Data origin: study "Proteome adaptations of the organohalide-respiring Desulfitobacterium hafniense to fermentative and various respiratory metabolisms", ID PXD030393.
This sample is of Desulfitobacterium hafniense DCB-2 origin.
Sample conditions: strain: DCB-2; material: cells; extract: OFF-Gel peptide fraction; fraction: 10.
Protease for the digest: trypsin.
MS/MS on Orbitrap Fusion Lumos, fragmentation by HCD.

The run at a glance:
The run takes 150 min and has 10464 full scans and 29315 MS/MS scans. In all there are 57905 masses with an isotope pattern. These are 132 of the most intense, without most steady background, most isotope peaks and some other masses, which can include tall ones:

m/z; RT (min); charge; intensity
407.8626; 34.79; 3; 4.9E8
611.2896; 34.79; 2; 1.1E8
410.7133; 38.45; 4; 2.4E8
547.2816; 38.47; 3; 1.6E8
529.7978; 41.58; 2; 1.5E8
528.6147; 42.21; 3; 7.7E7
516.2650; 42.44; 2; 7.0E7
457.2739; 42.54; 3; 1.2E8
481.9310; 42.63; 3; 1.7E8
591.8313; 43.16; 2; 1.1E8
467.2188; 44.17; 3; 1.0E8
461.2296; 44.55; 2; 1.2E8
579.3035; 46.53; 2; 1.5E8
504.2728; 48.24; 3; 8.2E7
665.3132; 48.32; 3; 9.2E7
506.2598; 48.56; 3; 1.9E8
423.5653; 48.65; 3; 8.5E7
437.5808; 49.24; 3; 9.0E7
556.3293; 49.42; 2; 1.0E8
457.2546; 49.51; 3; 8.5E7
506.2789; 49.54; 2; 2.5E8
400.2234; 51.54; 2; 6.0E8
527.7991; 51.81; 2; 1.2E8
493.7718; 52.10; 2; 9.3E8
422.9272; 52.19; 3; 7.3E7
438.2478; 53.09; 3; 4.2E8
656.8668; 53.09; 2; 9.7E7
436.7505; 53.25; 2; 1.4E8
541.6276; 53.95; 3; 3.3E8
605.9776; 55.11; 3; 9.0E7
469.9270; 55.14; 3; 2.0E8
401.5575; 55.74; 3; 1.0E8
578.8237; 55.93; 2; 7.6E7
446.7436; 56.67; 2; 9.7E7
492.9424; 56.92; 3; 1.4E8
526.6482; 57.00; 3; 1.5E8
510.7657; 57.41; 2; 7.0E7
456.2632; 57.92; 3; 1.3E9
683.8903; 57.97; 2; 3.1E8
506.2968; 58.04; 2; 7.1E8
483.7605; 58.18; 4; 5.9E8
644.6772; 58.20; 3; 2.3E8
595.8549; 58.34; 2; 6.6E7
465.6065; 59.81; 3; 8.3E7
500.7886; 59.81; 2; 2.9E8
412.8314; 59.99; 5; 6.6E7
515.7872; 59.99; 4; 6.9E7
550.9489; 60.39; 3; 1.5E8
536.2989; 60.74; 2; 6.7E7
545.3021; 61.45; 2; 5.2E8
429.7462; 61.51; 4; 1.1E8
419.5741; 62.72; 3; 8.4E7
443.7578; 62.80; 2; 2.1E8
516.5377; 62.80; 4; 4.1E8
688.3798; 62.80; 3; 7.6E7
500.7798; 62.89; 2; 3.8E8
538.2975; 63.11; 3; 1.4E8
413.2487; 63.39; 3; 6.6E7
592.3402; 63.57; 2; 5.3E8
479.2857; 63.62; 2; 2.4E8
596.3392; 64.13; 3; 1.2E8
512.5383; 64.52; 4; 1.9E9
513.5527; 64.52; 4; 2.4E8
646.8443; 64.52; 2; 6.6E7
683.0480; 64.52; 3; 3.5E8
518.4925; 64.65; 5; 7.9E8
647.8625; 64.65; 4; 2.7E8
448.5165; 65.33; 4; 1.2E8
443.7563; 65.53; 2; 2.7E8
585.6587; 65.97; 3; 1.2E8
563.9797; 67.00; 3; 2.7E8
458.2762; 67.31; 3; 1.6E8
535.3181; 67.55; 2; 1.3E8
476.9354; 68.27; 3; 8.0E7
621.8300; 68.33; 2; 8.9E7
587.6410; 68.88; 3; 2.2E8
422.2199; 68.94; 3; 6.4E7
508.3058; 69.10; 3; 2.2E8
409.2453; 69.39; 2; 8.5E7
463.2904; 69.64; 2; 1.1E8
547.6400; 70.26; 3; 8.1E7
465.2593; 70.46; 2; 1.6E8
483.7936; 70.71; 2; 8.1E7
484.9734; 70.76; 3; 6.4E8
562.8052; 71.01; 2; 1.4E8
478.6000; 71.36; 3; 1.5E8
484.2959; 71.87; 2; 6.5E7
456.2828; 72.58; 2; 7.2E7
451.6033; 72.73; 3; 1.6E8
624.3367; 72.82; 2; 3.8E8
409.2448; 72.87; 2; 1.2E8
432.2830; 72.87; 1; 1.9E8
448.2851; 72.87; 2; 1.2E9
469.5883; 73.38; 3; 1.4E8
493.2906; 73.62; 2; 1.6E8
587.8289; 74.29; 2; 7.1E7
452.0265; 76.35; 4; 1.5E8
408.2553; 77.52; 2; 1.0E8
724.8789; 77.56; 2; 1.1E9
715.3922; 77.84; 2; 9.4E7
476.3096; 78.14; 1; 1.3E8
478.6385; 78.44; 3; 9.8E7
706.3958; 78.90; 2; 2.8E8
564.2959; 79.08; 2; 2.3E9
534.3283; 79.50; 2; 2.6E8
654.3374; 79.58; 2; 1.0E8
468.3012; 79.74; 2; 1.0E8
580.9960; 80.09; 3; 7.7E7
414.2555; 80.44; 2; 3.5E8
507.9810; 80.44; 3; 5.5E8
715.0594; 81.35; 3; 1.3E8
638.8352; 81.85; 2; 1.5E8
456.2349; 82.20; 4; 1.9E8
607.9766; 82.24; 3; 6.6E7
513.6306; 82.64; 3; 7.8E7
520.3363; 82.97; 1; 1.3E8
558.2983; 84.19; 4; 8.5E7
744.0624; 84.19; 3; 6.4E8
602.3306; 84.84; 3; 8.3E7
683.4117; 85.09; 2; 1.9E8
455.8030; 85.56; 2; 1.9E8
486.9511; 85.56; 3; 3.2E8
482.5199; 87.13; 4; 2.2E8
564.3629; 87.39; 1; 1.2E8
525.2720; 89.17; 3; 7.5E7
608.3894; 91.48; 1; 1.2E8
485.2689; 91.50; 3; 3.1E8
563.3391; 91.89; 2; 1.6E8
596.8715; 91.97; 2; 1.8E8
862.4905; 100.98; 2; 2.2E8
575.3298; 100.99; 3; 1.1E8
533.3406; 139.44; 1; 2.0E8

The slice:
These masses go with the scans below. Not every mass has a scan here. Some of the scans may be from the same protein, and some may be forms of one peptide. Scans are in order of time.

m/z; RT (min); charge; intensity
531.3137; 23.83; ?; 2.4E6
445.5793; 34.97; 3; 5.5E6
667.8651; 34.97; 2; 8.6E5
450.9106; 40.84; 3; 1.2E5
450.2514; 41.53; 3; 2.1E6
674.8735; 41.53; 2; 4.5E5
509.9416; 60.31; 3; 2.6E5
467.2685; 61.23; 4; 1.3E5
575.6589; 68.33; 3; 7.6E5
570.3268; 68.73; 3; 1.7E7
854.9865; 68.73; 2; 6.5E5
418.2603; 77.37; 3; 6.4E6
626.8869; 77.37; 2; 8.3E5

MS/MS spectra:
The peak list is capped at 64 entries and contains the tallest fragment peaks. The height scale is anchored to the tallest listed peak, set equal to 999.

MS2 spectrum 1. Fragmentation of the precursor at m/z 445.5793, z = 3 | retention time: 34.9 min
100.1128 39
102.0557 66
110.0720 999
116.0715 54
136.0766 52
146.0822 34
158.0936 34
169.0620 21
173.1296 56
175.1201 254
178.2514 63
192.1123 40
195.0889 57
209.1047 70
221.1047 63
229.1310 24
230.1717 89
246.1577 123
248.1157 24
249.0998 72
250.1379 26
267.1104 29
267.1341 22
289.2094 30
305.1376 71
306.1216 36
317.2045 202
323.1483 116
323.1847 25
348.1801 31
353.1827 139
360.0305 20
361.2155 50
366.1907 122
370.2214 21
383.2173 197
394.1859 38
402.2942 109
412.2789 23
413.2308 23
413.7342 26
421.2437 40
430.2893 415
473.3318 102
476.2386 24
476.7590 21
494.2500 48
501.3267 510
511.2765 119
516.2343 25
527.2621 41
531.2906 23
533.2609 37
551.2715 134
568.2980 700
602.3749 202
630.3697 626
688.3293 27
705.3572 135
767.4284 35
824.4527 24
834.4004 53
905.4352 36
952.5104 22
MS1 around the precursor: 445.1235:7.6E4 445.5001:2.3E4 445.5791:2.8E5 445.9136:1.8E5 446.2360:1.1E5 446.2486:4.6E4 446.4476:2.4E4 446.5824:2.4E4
Candidates, best first:
- [+229.1629]-SLAEHGQHAR 0.99
Peak identities:
100.1128 39 n/a
102.0557 66 imm. E
110.0720 999 imm. H
116.0715 54 n/a
136.0766 52 n/a
146.0822 34 n/a
158.0936 34 y1-NH3
169.0620 21 n/a
173.1296 56 n/a
175.1201 254 y1
178.2514 63 n/a
192.1123 40 y3^2
195.0889 57 int(HG)
209.1047 70 int(HA)
221.1047 63 n/a
229.1310 24 y2-NH3
230.1717 89 intact tag
246.1577 123 y2
248.1157 24 n/a
249.0998 72 int(EH-H2O)
250.1379 26 n/a
267.1104 29 int(EH)
267.1341 22 n/a
289.2094 30 a1
305.1376 71 n/a
306.1216 36 n/a
317.2045 202 b1
323.1483 116 int(HGQ)
323.1847 25 n/a
348.1801 31 n/a
353.1827 139 y6^2
360.0305 20 n/a
361.2155 50 n/a
366.1907 122 y3-NH3
370.2214 21 n/a
383.2173 197 y3
394.1859 38 int(GQHA)
402.2942 109 a2
412.2789 23 b2-H2O
413.2308 23 n/a
413.7342 26 n/a
421.2437 40 n/a
430.2893 415 b2
473.3318 102 a3
476.2386 24 n/a
476.7590 21 b7^2
494.2500 48 y4-NH3
501.3267 510 b3
511.2765 119 y4
516.2343 25 n/a
527.2621 41 n/a
531.2906 23 n/a
533.2609 37 n/a
551.2715 134 y5-NH3
568.2980 700 y5
602.3749 202 a4
630.3697 626 b4
688.3293 27 y6-NH3
705.3572 135 y6
767.4284 35 b5
824.4527 24 b6
834.4004 53 y7
905.4352 36 y8
952.5104 22 b7

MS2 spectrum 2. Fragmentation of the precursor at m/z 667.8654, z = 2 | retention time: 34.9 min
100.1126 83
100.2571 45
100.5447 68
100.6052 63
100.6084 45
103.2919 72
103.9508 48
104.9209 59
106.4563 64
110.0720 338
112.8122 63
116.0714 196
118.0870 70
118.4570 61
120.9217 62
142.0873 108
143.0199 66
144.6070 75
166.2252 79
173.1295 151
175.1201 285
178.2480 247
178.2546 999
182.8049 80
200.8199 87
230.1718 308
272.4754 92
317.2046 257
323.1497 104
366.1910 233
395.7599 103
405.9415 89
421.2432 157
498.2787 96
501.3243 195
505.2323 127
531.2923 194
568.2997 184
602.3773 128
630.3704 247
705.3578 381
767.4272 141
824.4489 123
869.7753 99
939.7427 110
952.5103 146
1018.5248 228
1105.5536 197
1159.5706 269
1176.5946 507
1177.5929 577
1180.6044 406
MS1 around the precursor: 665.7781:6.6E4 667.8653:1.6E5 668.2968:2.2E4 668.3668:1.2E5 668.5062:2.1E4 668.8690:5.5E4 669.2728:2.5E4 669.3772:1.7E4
The same neutral mass as scan 1, at another charge and at about the same time. Recurring here: scan 1's b3, b4, b5, b6, b7, y1, y5 and y6.
Candidates, best first:
- [+229.1629]-SLAEHGQHAR 0.99
Peak identities:
100.1126 83 n/a
100.2571 45 n/a
100.5447 68 n/a
100.6052 63 n/a
100.6084 45 n/a
103.2919 72 n/a
103.9508 48 n/a
104.9209 59 n/a
106.4563 64 n/a
110.0720 338 imm. H
112.8122 63 n/a
116.0714 196 n/a
118.0870 70 n/a
118.4570 61 n/a
120.9217 62 n/a
142.0873 108 n/a
143.0199 66 n/a
144.6070 75 n/a
166.2252 79 n/a
173.1295 151 n/a
175.1201 285 y1
178.2480 247 n/a
178.2546 999 n/a
182.8049 80 n/a
200.8199 87 n/a
230.1718 308 intact tag
272.4754 92 n/a
317.2046 257 b1
323.1497 104 int(HGQ)
366.1910 233 y3-NH3
395.7599 103 n/a
405.9415 89 n/a
421.2432 157 n/a
498.2787 96 n/a
501.3243 195 b3
505.2323 127 n/a
531.2923 194 n/a
568.2997 184 y5
602.3773 128 a4
630.3704 247 b4
705.3578 381 y6
767.4272 141 b5
824.4489 123 b6
869.7753 99 n/a
939.7427 110 n/a
952.5103 146 b7
1018.5248 228 y9
1105.5536 197 n/a
1159.5706 269 n/a
1176.5946 507 n/a
1177.5929 577 n/a
1180.6044 406 n/a

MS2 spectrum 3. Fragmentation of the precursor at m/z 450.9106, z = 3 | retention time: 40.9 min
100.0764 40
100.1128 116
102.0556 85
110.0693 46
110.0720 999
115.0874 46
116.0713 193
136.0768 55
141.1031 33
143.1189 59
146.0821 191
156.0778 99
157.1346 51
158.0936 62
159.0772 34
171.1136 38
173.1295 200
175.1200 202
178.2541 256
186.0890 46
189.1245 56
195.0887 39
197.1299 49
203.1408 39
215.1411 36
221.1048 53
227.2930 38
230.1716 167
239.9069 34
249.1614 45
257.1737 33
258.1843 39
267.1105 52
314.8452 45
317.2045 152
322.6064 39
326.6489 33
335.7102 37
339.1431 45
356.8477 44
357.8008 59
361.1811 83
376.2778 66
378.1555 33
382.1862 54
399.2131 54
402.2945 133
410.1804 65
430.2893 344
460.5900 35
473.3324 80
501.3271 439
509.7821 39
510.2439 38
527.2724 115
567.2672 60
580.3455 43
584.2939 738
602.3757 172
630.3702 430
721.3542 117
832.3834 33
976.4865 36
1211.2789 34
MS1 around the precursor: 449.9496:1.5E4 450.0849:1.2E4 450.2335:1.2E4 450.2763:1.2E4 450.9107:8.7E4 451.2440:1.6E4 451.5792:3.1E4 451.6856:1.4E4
Relative to scan 2, this peptide measures about 15.99 Da heavier. Shared peaks include that scan's b1, b3, b4 and y1. Shifted by that mass: scan 2's y5 to 584.2939, y6 to 721.3542.
Candidates, best first:
- [+229.1629]-SLAEHGQH[+15.9949]AR 0.75
Peak identities:
100.0764 40 n/a
100.1128 116 n/a
102.0556 85 imm. E
110.0693 46 n/a
110.0720 999 imm. H
115.0874 46 n/a
116.0713 193 n/a
136.0768 55 n/a
141.1031 33 n/a
143.1189 59 n/a
146.0821 191 n/a
156.0778 99 n/a
157.1346 51 n/a
158.0936 62 y1-NH3
159.0772 34 n/a
171.1136 38 n/a
173.1295 200 n/a
175.1200 202 y1
178.2541 256 n/a
186.0890 46 int(GQ)
189.1245 56 n/a
195.0887 39 int(HG)
197.1299 49 n/a
203.1408 39 n/a
215.1411 36 n/a
221.1048 53 n/a
227.2930 38 n/a
230.1716 167 intact tag
239.9069 34 n/a
249.1614 45 n/a
257.1737 33 n/a
258.1843 39 n/a
267.1105 52 int(EH)
314.8452 45 n/a
317.2045 152 b1
322.6064 39 n/a
326.6489 33 n/a
335.7102 37 n/a
339.1431 45 int(GQH[+15.9949])
356.8477 44 n/a
357.8008 59 n/a
361.1811 83 y6^2
376.2778 66 n/a
378.1555 33 n/a
382.1862 54 y3-NH3
399.2131 54 y3
402.2945 133 a2
410.1804 65 int(GQH[+15.9949]A)
430.2893 344 b2
460.5900 35 n/a
473.3324 80 a3
501.3271 439 b3
509.7821 39 n/a
510.2439 38 y4-NH3
527.2724 115 y4
567.2672 60 y5-NH3
580.3455 43 n/a
584.2939 738 y5
602.3757 172 a4
630.3702 430 b4
721.3542 117 y6
832.3834 33 y7-H2O
976.4865 36 n/a
1211.2789 34 n/a

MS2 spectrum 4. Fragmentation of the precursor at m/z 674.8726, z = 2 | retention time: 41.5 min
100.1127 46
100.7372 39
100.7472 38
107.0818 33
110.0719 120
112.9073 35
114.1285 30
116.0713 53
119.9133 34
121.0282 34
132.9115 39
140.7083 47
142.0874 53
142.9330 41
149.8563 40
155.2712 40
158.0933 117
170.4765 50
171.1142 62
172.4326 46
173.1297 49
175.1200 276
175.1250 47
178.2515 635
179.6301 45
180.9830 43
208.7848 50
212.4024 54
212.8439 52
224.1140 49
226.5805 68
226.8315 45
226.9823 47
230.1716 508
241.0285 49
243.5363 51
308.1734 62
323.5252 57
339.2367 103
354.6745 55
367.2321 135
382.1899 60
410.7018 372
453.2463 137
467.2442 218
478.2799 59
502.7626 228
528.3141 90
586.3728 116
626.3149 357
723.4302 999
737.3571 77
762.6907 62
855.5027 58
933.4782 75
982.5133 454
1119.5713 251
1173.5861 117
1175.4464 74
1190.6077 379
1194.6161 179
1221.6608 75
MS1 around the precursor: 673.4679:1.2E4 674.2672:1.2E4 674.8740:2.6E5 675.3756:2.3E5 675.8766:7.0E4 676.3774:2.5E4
Candidates, best first:
- [+229.1629]-HGSDHGLAVAR 0.99
Peak identities:
100.1127 46 n/a
100.7372 39 n/a
100.7472 38 n/a
107.0818 33 n/a
110.0719 120 imm. H
112.9073 35 n/a
114.1285 30 n/a
116.0713 53 n/a
119.9133 34 n/a
121.0282 34 n/a
132.9115 39 n/a
140.7083 47 n/a
142.0874 53 n/a
142.9330 41 n/a
149.8563 40 n/a
155.2712 40 n/a
158.0933 117 y1-NH3
170.4765 50 n/a
171.1142 62 int(GL)
172.4326 46 n/a
173.1297 49 n/a
175.1200 276 y1
175.1250 47 n/a
178.2515 635 n/a
179.6301 45 n/a
180.9830 43 n/a
208.7848 50 n/a
212.4024 54 n/a
212.8439 52 n/a
224.1140 49 n/a
226.5805 68 n/a
226.8315 45 n/a
226.9823 47 n/a
230.1716 508 intact tag
241.0285 49 n/a
243.5363 51 n/a
308.1734 62 int(HGL)
323.5252 57 n/a
339.2367 103 a1
354.6745 55 n/a
367.2321 135 b1
382.1899 60 b5^2
410.7018 372 b6^2
453.2463 137 n/a
467.2442 218 b7^2
478.2799 59 n/a
502.7626 228 b8^2
528.3141 90 n/a
586.3728 116 y6
626.3149 357 b4
723.4302 999 y7
737.3571 77 n/a
762.6907 62 n/a
855.5027 58 n/a
933.4782 75 b7
982.5133 454 y10
1119.5713 251 n/a
1173.5861 117 n/a
1175.4464 74 n/a
1190.6077 379 n/a
1194.6161 179 n/a
1221.6608 75 n/a

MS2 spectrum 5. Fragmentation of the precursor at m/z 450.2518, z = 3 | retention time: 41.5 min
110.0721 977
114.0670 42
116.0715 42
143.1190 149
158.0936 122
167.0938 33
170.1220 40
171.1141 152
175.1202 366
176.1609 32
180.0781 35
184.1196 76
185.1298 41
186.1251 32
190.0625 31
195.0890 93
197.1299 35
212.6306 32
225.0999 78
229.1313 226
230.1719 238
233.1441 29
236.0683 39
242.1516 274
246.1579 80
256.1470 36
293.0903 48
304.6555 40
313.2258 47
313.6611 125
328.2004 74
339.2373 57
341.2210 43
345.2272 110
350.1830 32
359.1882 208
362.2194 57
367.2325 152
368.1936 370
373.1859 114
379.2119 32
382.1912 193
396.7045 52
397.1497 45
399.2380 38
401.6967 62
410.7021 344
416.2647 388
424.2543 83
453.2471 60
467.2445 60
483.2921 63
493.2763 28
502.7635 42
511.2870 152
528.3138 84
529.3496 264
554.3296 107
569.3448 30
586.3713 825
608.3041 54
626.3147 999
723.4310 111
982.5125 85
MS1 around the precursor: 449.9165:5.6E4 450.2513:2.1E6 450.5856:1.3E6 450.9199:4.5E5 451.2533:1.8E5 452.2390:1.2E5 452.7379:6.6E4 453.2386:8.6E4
The same neutral mass as scan 4, in a different charge state and at about the same time. Recurring here: scan 4's b5^2, b6^2, b7^2, b8^2, y1, y6, y7 and y10.
Candidates, best first:
- [+229.1629]-HGSDHGLAVAR 0.99
Peak identities:
110.0721 977 imm. H
114.0670 42 n/a
116.0715 42 n/a
143.1190 149 int(GL-CO)
158.0936 122 y1-NH3
167.0938 33 int(HG-CO)
170.1220 40 n/a
171.1141 152 int(GL)
175.1202 366 y1
176.1609 32 n/a
180.0781 35 n/a
184.1196 76 b1^2
185.1298 41 int(LA)
186.1251 32 n/a
190.0625 31 n/a
195.0890 93 int(HG)
197.1299 35 n/a
212.6306 32 b2^2
225.0999 78 n/a
229.1313 226 y2-NH3
230.1719 238 intact tag
233.1441 29 n/a
236.0683 39 n/a
242.1516 274 int(GLA)
246.1579 80 y2
256.1470 36 b3^2
293.0903 48 n/a
304.6555 40 b4-H2O^2
313.2258 47 n/a
313.6611 125 b4^2
328.2004 74 y3-NH3
339.2373 57 a1
341.2210 43 int(GLAV)
345.2272 110 y3
350.1830 32 n/a
359.1882 208 n/a
362.2194 57 y7^2
367.2325 152 b1
368.1936 370 n/a
373.1859 114 b5-H2O^2
379.2119 32 int(HGLA)
382.1912 193 b5^2
396.7045 52 n/a
397.1497 45 int(GSDH)
399.2380 38 y4-NH3
401.6967 62 b6-H2O^2
410.7021 344 b6^2
416.2647 388 y4
424.2543 83 b2
453.2471 60 n/a
467.2445 60 b7^2
483.2921 63 a3
493.2763 28 b3-H2O
502.7635 42 b8^2
511.2870 152 b3
528.3138 84 n/a
529.3496 264 y5
554.3296 107 n/a
569.3448 30 y6-NH3
586.3713 825 y6
608.3041 54 b4-H2O
626.3147 999 b4
723.4310 111 y7
982.5125 85 y10

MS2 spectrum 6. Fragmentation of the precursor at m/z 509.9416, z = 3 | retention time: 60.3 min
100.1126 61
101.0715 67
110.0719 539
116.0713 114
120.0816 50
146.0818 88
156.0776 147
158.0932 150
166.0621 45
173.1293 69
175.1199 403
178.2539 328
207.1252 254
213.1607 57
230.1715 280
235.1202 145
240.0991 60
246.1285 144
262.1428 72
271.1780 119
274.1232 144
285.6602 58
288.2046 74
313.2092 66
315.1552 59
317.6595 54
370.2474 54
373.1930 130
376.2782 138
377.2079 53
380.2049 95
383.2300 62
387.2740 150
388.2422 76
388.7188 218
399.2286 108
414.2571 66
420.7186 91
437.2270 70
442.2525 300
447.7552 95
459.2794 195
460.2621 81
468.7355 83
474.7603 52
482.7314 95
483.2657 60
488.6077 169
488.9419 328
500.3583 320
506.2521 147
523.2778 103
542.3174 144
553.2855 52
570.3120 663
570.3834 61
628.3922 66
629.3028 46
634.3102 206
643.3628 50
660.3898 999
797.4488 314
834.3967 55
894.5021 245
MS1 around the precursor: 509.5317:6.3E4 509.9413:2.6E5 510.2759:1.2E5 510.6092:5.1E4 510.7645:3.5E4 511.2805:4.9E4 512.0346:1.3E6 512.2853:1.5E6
Candidates, best first:
- [+229.1629]-M[+15.9949]EQPHC[+57.0215]IVLR 0.99
Peak identities:
100.1126 61 n/a
101.0715 67 imm. Q
110.0719 539 imm. H
116.0713 114 n/a
120.0816 50 n/a
146.0818 88 n/a
156.0776 147 n/a
158.0932 150 y1-NH3
166.0621 45 n/a
173.1293 69 n/a
175.1199 403 y1
178.2539 328 n/a
207.1252 254 int(PH-CO)
213.1607 57 int(IV)
230.1715 280 intact tag
235.1202 145 int(PH)
240.0991 60 n/a
246.1285 144 int(C[+57.0215]I-CO)
262.1428 72 n/a
271.1780 119 y2-NH3
274.1232 144 int(C[+57.0215]I)
285.6602 58 n/a
288.2046 74 y2
313.2092 66 n/a
315.1552 59 n/a
317.6595 54 n/a
370.2474 54 y3-NH3
373.1930 130 int(C[+57.0215]IV)
376.2782 138 n/a
377.2079 53 b1
380.2049 95 n/a
383.2300 62 n/a
387.2740 150 y3
388.2422 76 n/a
388.7188 218 n/a
399.2286 108 y6^2
414.2571 66 n/a
420.7186 91 n/a
437.2270 70 n/a
442.2525 300 b2-CH4SO
447.7552 95 y7^2
459.2794 195 n/a
460.2621 81 n/a
468.7355 83 n/a
474.7603 52 n/a
482.7314 95 n/a
483.2657 60 n/a
488.6077 169 parent-CH4SO^3
488.9419 328 n/a
500.3583 320 y4
506.2521 147 b2
523.2778 103 n/a
542.3174 144 n/a
553.2855 52 n/a
570.3120 663 b3-CH4SO
570.3834 61 n/a
628.3922 66 n/a
629.3028 46 n/a
634.3102 206 b3
643.3628 50 y5-NH3
660.3898 999 y5
797.4488 314 y6
834.3967 55 n/a
894.5021 245 y7

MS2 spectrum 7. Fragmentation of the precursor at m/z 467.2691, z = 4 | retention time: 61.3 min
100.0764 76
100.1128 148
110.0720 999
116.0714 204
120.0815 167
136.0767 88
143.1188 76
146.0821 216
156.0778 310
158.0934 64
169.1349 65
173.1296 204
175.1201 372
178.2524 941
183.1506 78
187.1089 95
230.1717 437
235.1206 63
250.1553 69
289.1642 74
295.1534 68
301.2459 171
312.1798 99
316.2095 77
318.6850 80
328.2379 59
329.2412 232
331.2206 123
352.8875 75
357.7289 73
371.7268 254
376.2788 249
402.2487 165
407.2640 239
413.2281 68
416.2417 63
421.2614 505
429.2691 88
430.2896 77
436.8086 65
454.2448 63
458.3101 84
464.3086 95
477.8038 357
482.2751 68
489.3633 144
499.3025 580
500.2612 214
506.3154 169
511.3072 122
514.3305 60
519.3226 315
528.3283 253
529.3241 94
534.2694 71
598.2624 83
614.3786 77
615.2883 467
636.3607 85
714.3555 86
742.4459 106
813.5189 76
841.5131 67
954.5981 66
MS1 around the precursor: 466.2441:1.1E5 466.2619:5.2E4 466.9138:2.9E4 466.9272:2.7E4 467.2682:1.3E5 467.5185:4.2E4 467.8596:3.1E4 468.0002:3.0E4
Candidates, best first:
- [+229.1629]-REVQVITPVN[+0.9840]STHR 0.90
Peak identities:
100.0764 76 n/a
100.1128 148 n/a
110.0720 999 imm. H
116.0714 204 n/a
120.0815 167 n/a
136.0767 88 n/a
143.1188 76 n/a
146.0821 216 n/a
156.0778 310 n/a
158.0934 64 y1-NH3
169.1349 65 n/a
173.1296 204 n/a
175.1201 372 y1
178.2524 941 n/a
183.1506 78 n/a
187.1089 95 n/a
230.1717 437 intact tag
235.1206 63 n/a
250.1553 69 n/a
289.1642 74 n/a
295.1534 68 y2-NH3
301.2459 171 n/a
312.1798 99 y2
316.2095 77 n/a
318.6850 80 n/a
328.2379 59 n/a
329.2412 232 n/a
331.2206 123 n/a
352.8875 75 n/a
357.7289 73 n/a
371.7268 254 b4^2
376.2788 249 n/a
402.2487 165 n/a
407.2640 239 n/a
413.2281 68 y3
416.2417 63 n/a
421.2614 505 b5^2
429.2691 88 n/a
430.2896 77 n/a
436.8086 65 n/a
454.2448 63 n/a
458.3101 84 n/a
464.3086 95 n/a
477.8038 357 b6^2
482.2751 68 n/a
489.3633 144 n/a
499.3025 580 n/a
500.2612 214 y4
506.3154 169 n/a
511.3072 122 n/a
514.3305 60 n/a
519.3226 315 b7-H2O^2
528.3283 253 b7^2
529.3241 94 n/a
534.2694 71 n/a
598.2624 83 y5-NH3
614.3786 77 n/a
615.2883 467 y5
636.3607 85 n/a
714.3555 86 y6
742.4459 106 b4
813.5189 76 a5
841.5131 67 b5
954.5981 66 b6

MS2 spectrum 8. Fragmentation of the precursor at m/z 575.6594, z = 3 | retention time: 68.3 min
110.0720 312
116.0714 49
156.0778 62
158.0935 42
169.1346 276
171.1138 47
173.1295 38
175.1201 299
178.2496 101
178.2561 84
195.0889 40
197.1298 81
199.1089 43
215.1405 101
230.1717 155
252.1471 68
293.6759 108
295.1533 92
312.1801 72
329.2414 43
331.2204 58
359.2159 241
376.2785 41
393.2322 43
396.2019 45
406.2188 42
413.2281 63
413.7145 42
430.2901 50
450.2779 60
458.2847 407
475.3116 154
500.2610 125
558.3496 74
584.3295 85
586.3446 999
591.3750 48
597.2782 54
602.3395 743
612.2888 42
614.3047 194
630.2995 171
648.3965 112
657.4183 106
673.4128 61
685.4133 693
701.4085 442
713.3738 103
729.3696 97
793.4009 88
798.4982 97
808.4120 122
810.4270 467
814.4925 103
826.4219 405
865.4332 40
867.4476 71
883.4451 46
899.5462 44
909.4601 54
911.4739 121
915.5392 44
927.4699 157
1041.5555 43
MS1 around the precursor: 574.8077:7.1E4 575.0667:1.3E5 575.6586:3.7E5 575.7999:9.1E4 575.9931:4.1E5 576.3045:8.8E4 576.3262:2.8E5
Against scan 7, the neutral mass is about 141.09 Da lighter. The peaks in common include that scan's y1, y2, y3 and y4.
Candidates, best first:
- [+229.1629]-EVQVITP[+15.9949]VNSTHR 0.75
Peak identities:
110.0720 312 imm. H
116.0714 49 n/a
156.0778 62 n/a
158.0935 42 y1-NH3
169.1346 276 n/a
171.1138 47 n/a
173.1295 38 n/a
175.1201 299 y1
178.2496 101 n/a
178.2561 84 n/a
195.0889 40 n/a
197.1298 81 int(IT-H2O)
199.1089 43 n/a
215.1405 101 int(IT)
230.1717 155 intact tag
252.1471 68 n/a
293.6759 108 n/a
295.1533 92 y2-NH3
312.1801 72 y2
329.2414 43 n/a
331.2204 58 a1
359.2159 241 b1
376.2785 41 n/a
393.2322 43 n/a
396.2019 45 y3-NH3
406.2188 42 n/a
413.2281 63 y3
413.7145 42 y7^2
430.2901 50 a2
450.2779 60 n/a
458.2847 407 b2
475.3116 154 n/a
500.2610 125 y4
558.3496 74 a3
584.3295 85 n/a
586.3446 999 b3
591.3750 48 n/a
597.2782 54 y5-NH3
602.3395 743 n/a
612.2888 42 n/a
614.3047 194 y5
630.2995 171 n/a
648.3965 112 n/a
657.4183 106 a4
673.4128 61 n/a
685.4133 693 b4
701.4085 442 n/a
713.3738 103 y6
729.3696 97 n/a
793.4009 88 n/a
798.4982 97 b5
808.4120 122 y7-H2O
810.4270 467 n/a
814.4925 103 n/a
826.4219 405 y7
865.4332 40 n/a
867.4476 71 n/a
883.4451 46 n/a
899.5462 44 b6
909.4601 54 y8-H2O
911.4739 121 n/a
915.5392 44 n/a
927.4699 157 y8
1041.5555 43 n/a

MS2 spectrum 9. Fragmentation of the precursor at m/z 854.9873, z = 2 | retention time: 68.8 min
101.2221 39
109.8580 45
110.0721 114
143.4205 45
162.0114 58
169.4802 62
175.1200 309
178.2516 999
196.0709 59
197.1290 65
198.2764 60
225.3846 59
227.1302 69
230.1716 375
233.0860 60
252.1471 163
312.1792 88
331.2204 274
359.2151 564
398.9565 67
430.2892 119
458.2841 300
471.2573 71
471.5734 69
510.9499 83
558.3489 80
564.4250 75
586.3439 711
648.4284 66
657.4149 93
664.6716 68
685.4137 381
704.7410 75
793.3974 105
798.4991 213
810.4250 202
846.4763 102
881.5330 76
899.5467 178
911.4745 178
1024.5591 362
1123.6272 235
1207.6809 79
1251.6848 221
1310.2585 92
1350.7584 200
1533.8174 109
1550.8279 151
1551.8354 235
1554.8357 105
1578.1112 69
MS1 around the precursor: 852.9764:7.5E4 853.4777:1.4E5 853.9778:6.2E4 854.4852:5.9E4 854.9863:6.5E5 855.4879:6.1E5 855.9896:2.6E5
Candidates, best first:
- [+229.1629]-EVQVITPVNSTHR 0.99
Peak identities:
101.2221 39 n/a
109.8580 45 n/a
110.0721 114 imm. H
143.4205 45 n/a
162.0114 58 n/a
169.4802 62 n/a
175.1200 309 y1
178.2516 999 n/a
196.0709 59 n/a
197.1290 65 int(PV)
198.2764 60 n/a
225.3846 59 n/a
227.1302 69 n/a
230.1716 375 intact tag
233.0860 60 n/a
252.1471 163 n/a
312.1792 88 y2
331.2204 274 a1
359.2151 564 b1
398.9565 67 n/a
430.2892 119 a2
458.2841 300 b2
471.2573 71 n/a
471.5734 69 n/a
510.9499 83 n/a
558.3489 80 a3
564.4250 75 n/a
586.3439 711 b3
648.4284 66 n/a
657.4149 93 a4
664.6716 68 n/a
685.4137 381 b4
704.7410 75 n/a
793.3974 105 y7-NH3
798.4991 213 b5
810.4250 202 y7
846.4763 102 parent-NH3^2
881.5330 76 b6-H2O
899.5467 178 b6
911.4745 178 y8
1024.5591 362 y9
1123.6272 235 y10
1207.6809 79 n/a
1251.6848 221 y11
1310.2585 92 n/a
1350.7584 200 y12
1533.8174 109 n/a
1550.8279 151 n/a
1551.8354 235 n/a
1554.8357 105 n/a
1578.1112 69 n/a

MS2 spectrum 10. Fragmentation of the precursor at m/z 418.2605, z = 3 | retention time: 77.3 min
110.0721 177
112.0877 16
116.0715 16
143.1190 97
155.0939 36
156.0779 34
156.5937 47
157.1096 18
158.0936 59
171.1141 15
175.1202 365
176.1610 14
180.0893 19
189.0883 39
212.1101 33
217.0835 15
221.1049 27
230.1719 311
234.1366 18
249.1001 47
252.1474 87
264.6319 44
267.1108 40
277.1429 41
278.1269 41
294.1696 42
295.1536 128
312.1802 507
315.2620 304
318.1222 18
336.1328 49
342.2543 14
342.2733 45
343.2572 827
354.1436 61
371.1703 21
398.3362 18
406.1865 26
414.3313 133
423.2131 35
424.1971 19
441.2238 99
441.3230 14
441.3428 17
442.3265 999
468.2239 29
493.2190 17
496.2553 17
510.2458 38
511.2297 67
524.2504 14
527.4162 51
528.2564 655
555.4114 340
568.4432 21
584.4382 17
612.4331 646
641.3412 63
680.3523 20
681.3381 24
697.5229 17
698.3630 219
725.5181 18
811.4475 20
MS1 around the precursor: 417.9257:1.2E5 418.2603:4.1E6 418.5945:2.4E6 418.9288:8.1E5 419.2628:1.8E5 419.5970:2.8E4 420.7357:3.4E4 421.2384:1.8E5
Candidates, best first:
- [+229.1629]-IVLGISEHR 0.99
Peak identities:
110.0721 177 imm. H
112.0877 16 imm. R-NH3
116.0715 16 n/a
143.1190 97 int(LG-CO)
155.0939 36 n/a
156.0779 34 n/a
156.5937 47 y2^2
157.1096 18 y1-H2O
158.0936 59 y1-NH3
171.1141 15 int(LG)
175.1202 365 y1
176.1610 14 n/a
180.0893 19 n/a
189.0883 39 int(SE-CO)
212.1101 33 y3-H2O^2
217.0835 15 int(SE)
221.1049 27 n/a
230.1719 311 intact tag
234.1366 18 n/a
249.1001 47 int(EH-H2O)
252.1474 87 n/a
264.6319 44 y4^2
267.1108 40 int(EH)
277.1429 41 n/a
278.1269 41 n/a
294.1696 42 y2-H2O
295.1536 128 y2-NH3
312.1802 507 y2
315.2620 304 a1
318.1222 18 n/a
336.1328 49 int(SEH-H2O)
342.2543 14 n/a
342.2733 45 n/a
343.2572 827 b1
354.1436 61 int(SEH)
371.1703 21 n/a
398.3362 18 n/a
406.1865 26 n/a
414.3313 133 a2
423.2131 35 y3-H2O
424.1971 19 y3-NH3
441.2238 99 y3
441.3230 14 n/a
441.3428 17 n/a
442.3265 999 b2
468.2239 29 n/a
493.2190 17 n/a
496.2553 17 n/a
510.2458 38 y4-H2O
511.2297 67 y4-NH3
524.2504 14 n/a
527.4162 51 a3
528.2564 655 y4
555.4114 340 b3
568.4432 21 n/a
584.4382 17 a4
612.4331 646 b4
641.3412 63 y5
680.3523 20 y6-H2O
681.3381 24 y6-NH3
697.5229 17 a5
698.3630 219 y6
725.5181 18 b5
811.4475 20 y7

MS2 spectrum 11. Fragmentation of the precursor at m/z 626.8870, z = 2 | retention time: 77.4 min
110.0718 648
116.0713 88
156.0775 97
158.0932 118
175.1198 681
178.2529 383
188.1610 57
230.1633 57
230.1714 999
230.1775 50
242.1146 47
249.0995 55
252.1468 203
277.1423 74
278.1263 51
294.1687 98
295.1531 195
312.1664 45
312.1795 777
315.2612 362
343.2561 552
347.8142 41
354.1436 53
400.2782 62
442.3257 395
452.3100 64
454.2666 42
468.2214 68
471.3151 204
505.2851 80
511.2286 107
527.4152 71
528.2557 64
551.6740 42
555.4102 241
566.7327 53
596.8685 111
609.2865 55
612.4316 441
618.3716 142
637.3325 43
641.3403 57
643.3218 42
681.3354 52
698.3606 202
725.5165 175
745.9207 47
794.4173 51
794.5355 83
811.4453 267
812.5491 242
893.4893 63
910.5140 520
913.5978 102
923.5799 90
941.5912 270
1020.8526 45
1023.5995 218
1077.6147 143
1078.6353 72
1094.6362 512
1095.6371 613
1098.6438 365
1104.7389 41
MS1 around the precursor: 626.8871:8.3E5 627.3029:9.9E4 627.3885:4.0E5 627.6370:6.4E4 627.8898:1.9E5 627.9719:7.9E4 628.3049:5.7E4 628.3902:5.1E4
The same neutral mass as scan 10, at another charge and at about the same time. Recurring here: scan 10's b4, b5, y1, y2, y4, y5, y6 and y7.
Candidates, best first:
- [+229.1629]-IVLGISEHR 0.99
Peak identities:
110.0718 648 imm. H
116.0713 88 n/a
156.0775 97 n/a
158.0932 118 y1-NH3
175.1198 681 y1
178.2529 383 n/a
188.1610 57 n/a
230.1633 57 n/a
230.1714 999 intact tag
230.1775 50 n/a
242.1146 47 n/a
249.0995 55 n/a
252.1468 203 n/a
277.1423 74 n/a
278.1263 51 n/a
294.1687 98 y2-H2O
295.1531 195 y2-NH3
312.1664 45 y5-H2O^2
312.1795 777 y2
315.2612 362 a1
343.2561 552 b1
347.8142 41 n/a
354.1436 53 int(SEH)
400.2782 62 n/a
442.3257 395 b2
452.3100 64 n/a
454.2666 42 n/a
468.2214 68 n/a
471.3151 204 n/a
505.2851 80 n/a
511.2286 107 y4-NH3
527.4152 71 a3
528.2557 64 y4
551.6740 42 n/a
555.4102 241 b3
566.7327 53 n/a
596.8685 111 n/a
609.2865 55 n/a
612.4316 441 b4
618.3716 142 parent-NH3^2
637.3325 43 n/a
641.3403 57 y5
643.3218 42 n/a
681.3354 52 y6-NH3
698.3606 202 y6
725.5165 175 b5
745.9207 47 n/a
794.4173 51 y7-NH3
794.5355 83 b6-H2O
811.4453 267 y7
812.5491 242 b6
893.4893 63 y8-NH3
910.5140 520 y8
913.5978 102 a7
923.5799 90 b7-H2O
941.5912 270 b7
1020.8526 45 n/a
1023.5995 218 n/a
1077.6147 143 n/a
1078.6353 72 n/a
1094.6362 512 n/a
1095.6371 613 n/a
1098.6438 365 n/a
1104.7389 41 n/a

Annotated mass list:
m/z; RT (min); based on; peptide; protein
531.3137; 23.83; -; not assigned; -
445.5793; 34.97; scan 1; [+229.1629]-SLAEHGQHAR; 4Fe-4S ferredoxin iron-sulfur binding domain protein (B8FS20)
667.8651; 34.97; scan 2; [+229.1629]-SLAEHGQHAR; 4Fe-4S ferredoxin iron-sulfur binding domain protein (B8FS20)
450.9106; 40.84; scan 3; [+229.1629]-SLAEHGQH[+15.9949]AR (uncertain); 4Fe-4S ferredoxin iron-sulfur binding domain protein (B8FS20), if the peptide is right
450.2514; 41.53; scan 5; [+229.1629]-HGSDHGLAVAR; Metal dependent phosphohydrolase (B8FZD5)
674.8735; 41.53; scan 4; [+229.1629]-HGSDHGLAVAR; Metal dependent phosphohydrolase (B8FZD5)
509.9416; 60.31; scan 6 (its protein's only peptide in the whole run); [+229.1629]-M[+15.9949]EQPHC[+57.0215]IVLR; ABC transporter related (B8FS15) (rests on one peptide)
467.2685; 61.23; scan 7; [+229.1629]-REVQVITPVN[+0.9840]STHR; 4Fe-4S ferredoxin iron-sulfur binding domain protein (B8FS20)
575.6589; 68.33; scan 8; [+229.1629]-EVQVITP[+15.9949]VNSTHR (uncertain); 4Fe-4S ferredoxin iron-sulfur binding domain protein (B8FS20), if the peptide is right
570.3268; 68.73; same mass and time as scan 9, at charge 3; [+229.1629]-EVQVITPVNSTHR; 4Fe-4S ferredoxin iron-sulfur binding domain protein (B8FS20)
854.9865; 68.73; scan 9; [+229.1629]-EVQVITPVNSTHR; 4Fe-4S ferredoxin iron-sulfur binding domain protein (B8FS20)
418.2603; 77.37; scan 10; [+229.1629]-IVLGISEHR; Metal dependent phosphohydrolase (B8FZD5)
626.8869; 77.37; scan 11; [+229.1629]-IVLGISEHR; Metal dependent phosphohydrolase (B8FZD5)

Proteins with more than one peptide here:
- Scans 1, 2, 7 and 9: 3 peptides of 4Fe-4S ferredoxin iron-sulfur binding domain protein (Dhaf_2122, B8FS20). These scans cover residues 216-225 and 348-361 of its 421 residues. Scans 3 and 8 may belong here too.
- Scans 4, 5, 10 and 11: 2 peptides of Metal dependent phosphohydrolase (Dhaf_0150, B8FZD5). These scans cover residues 35-45 and 131-139 of its 184 residues.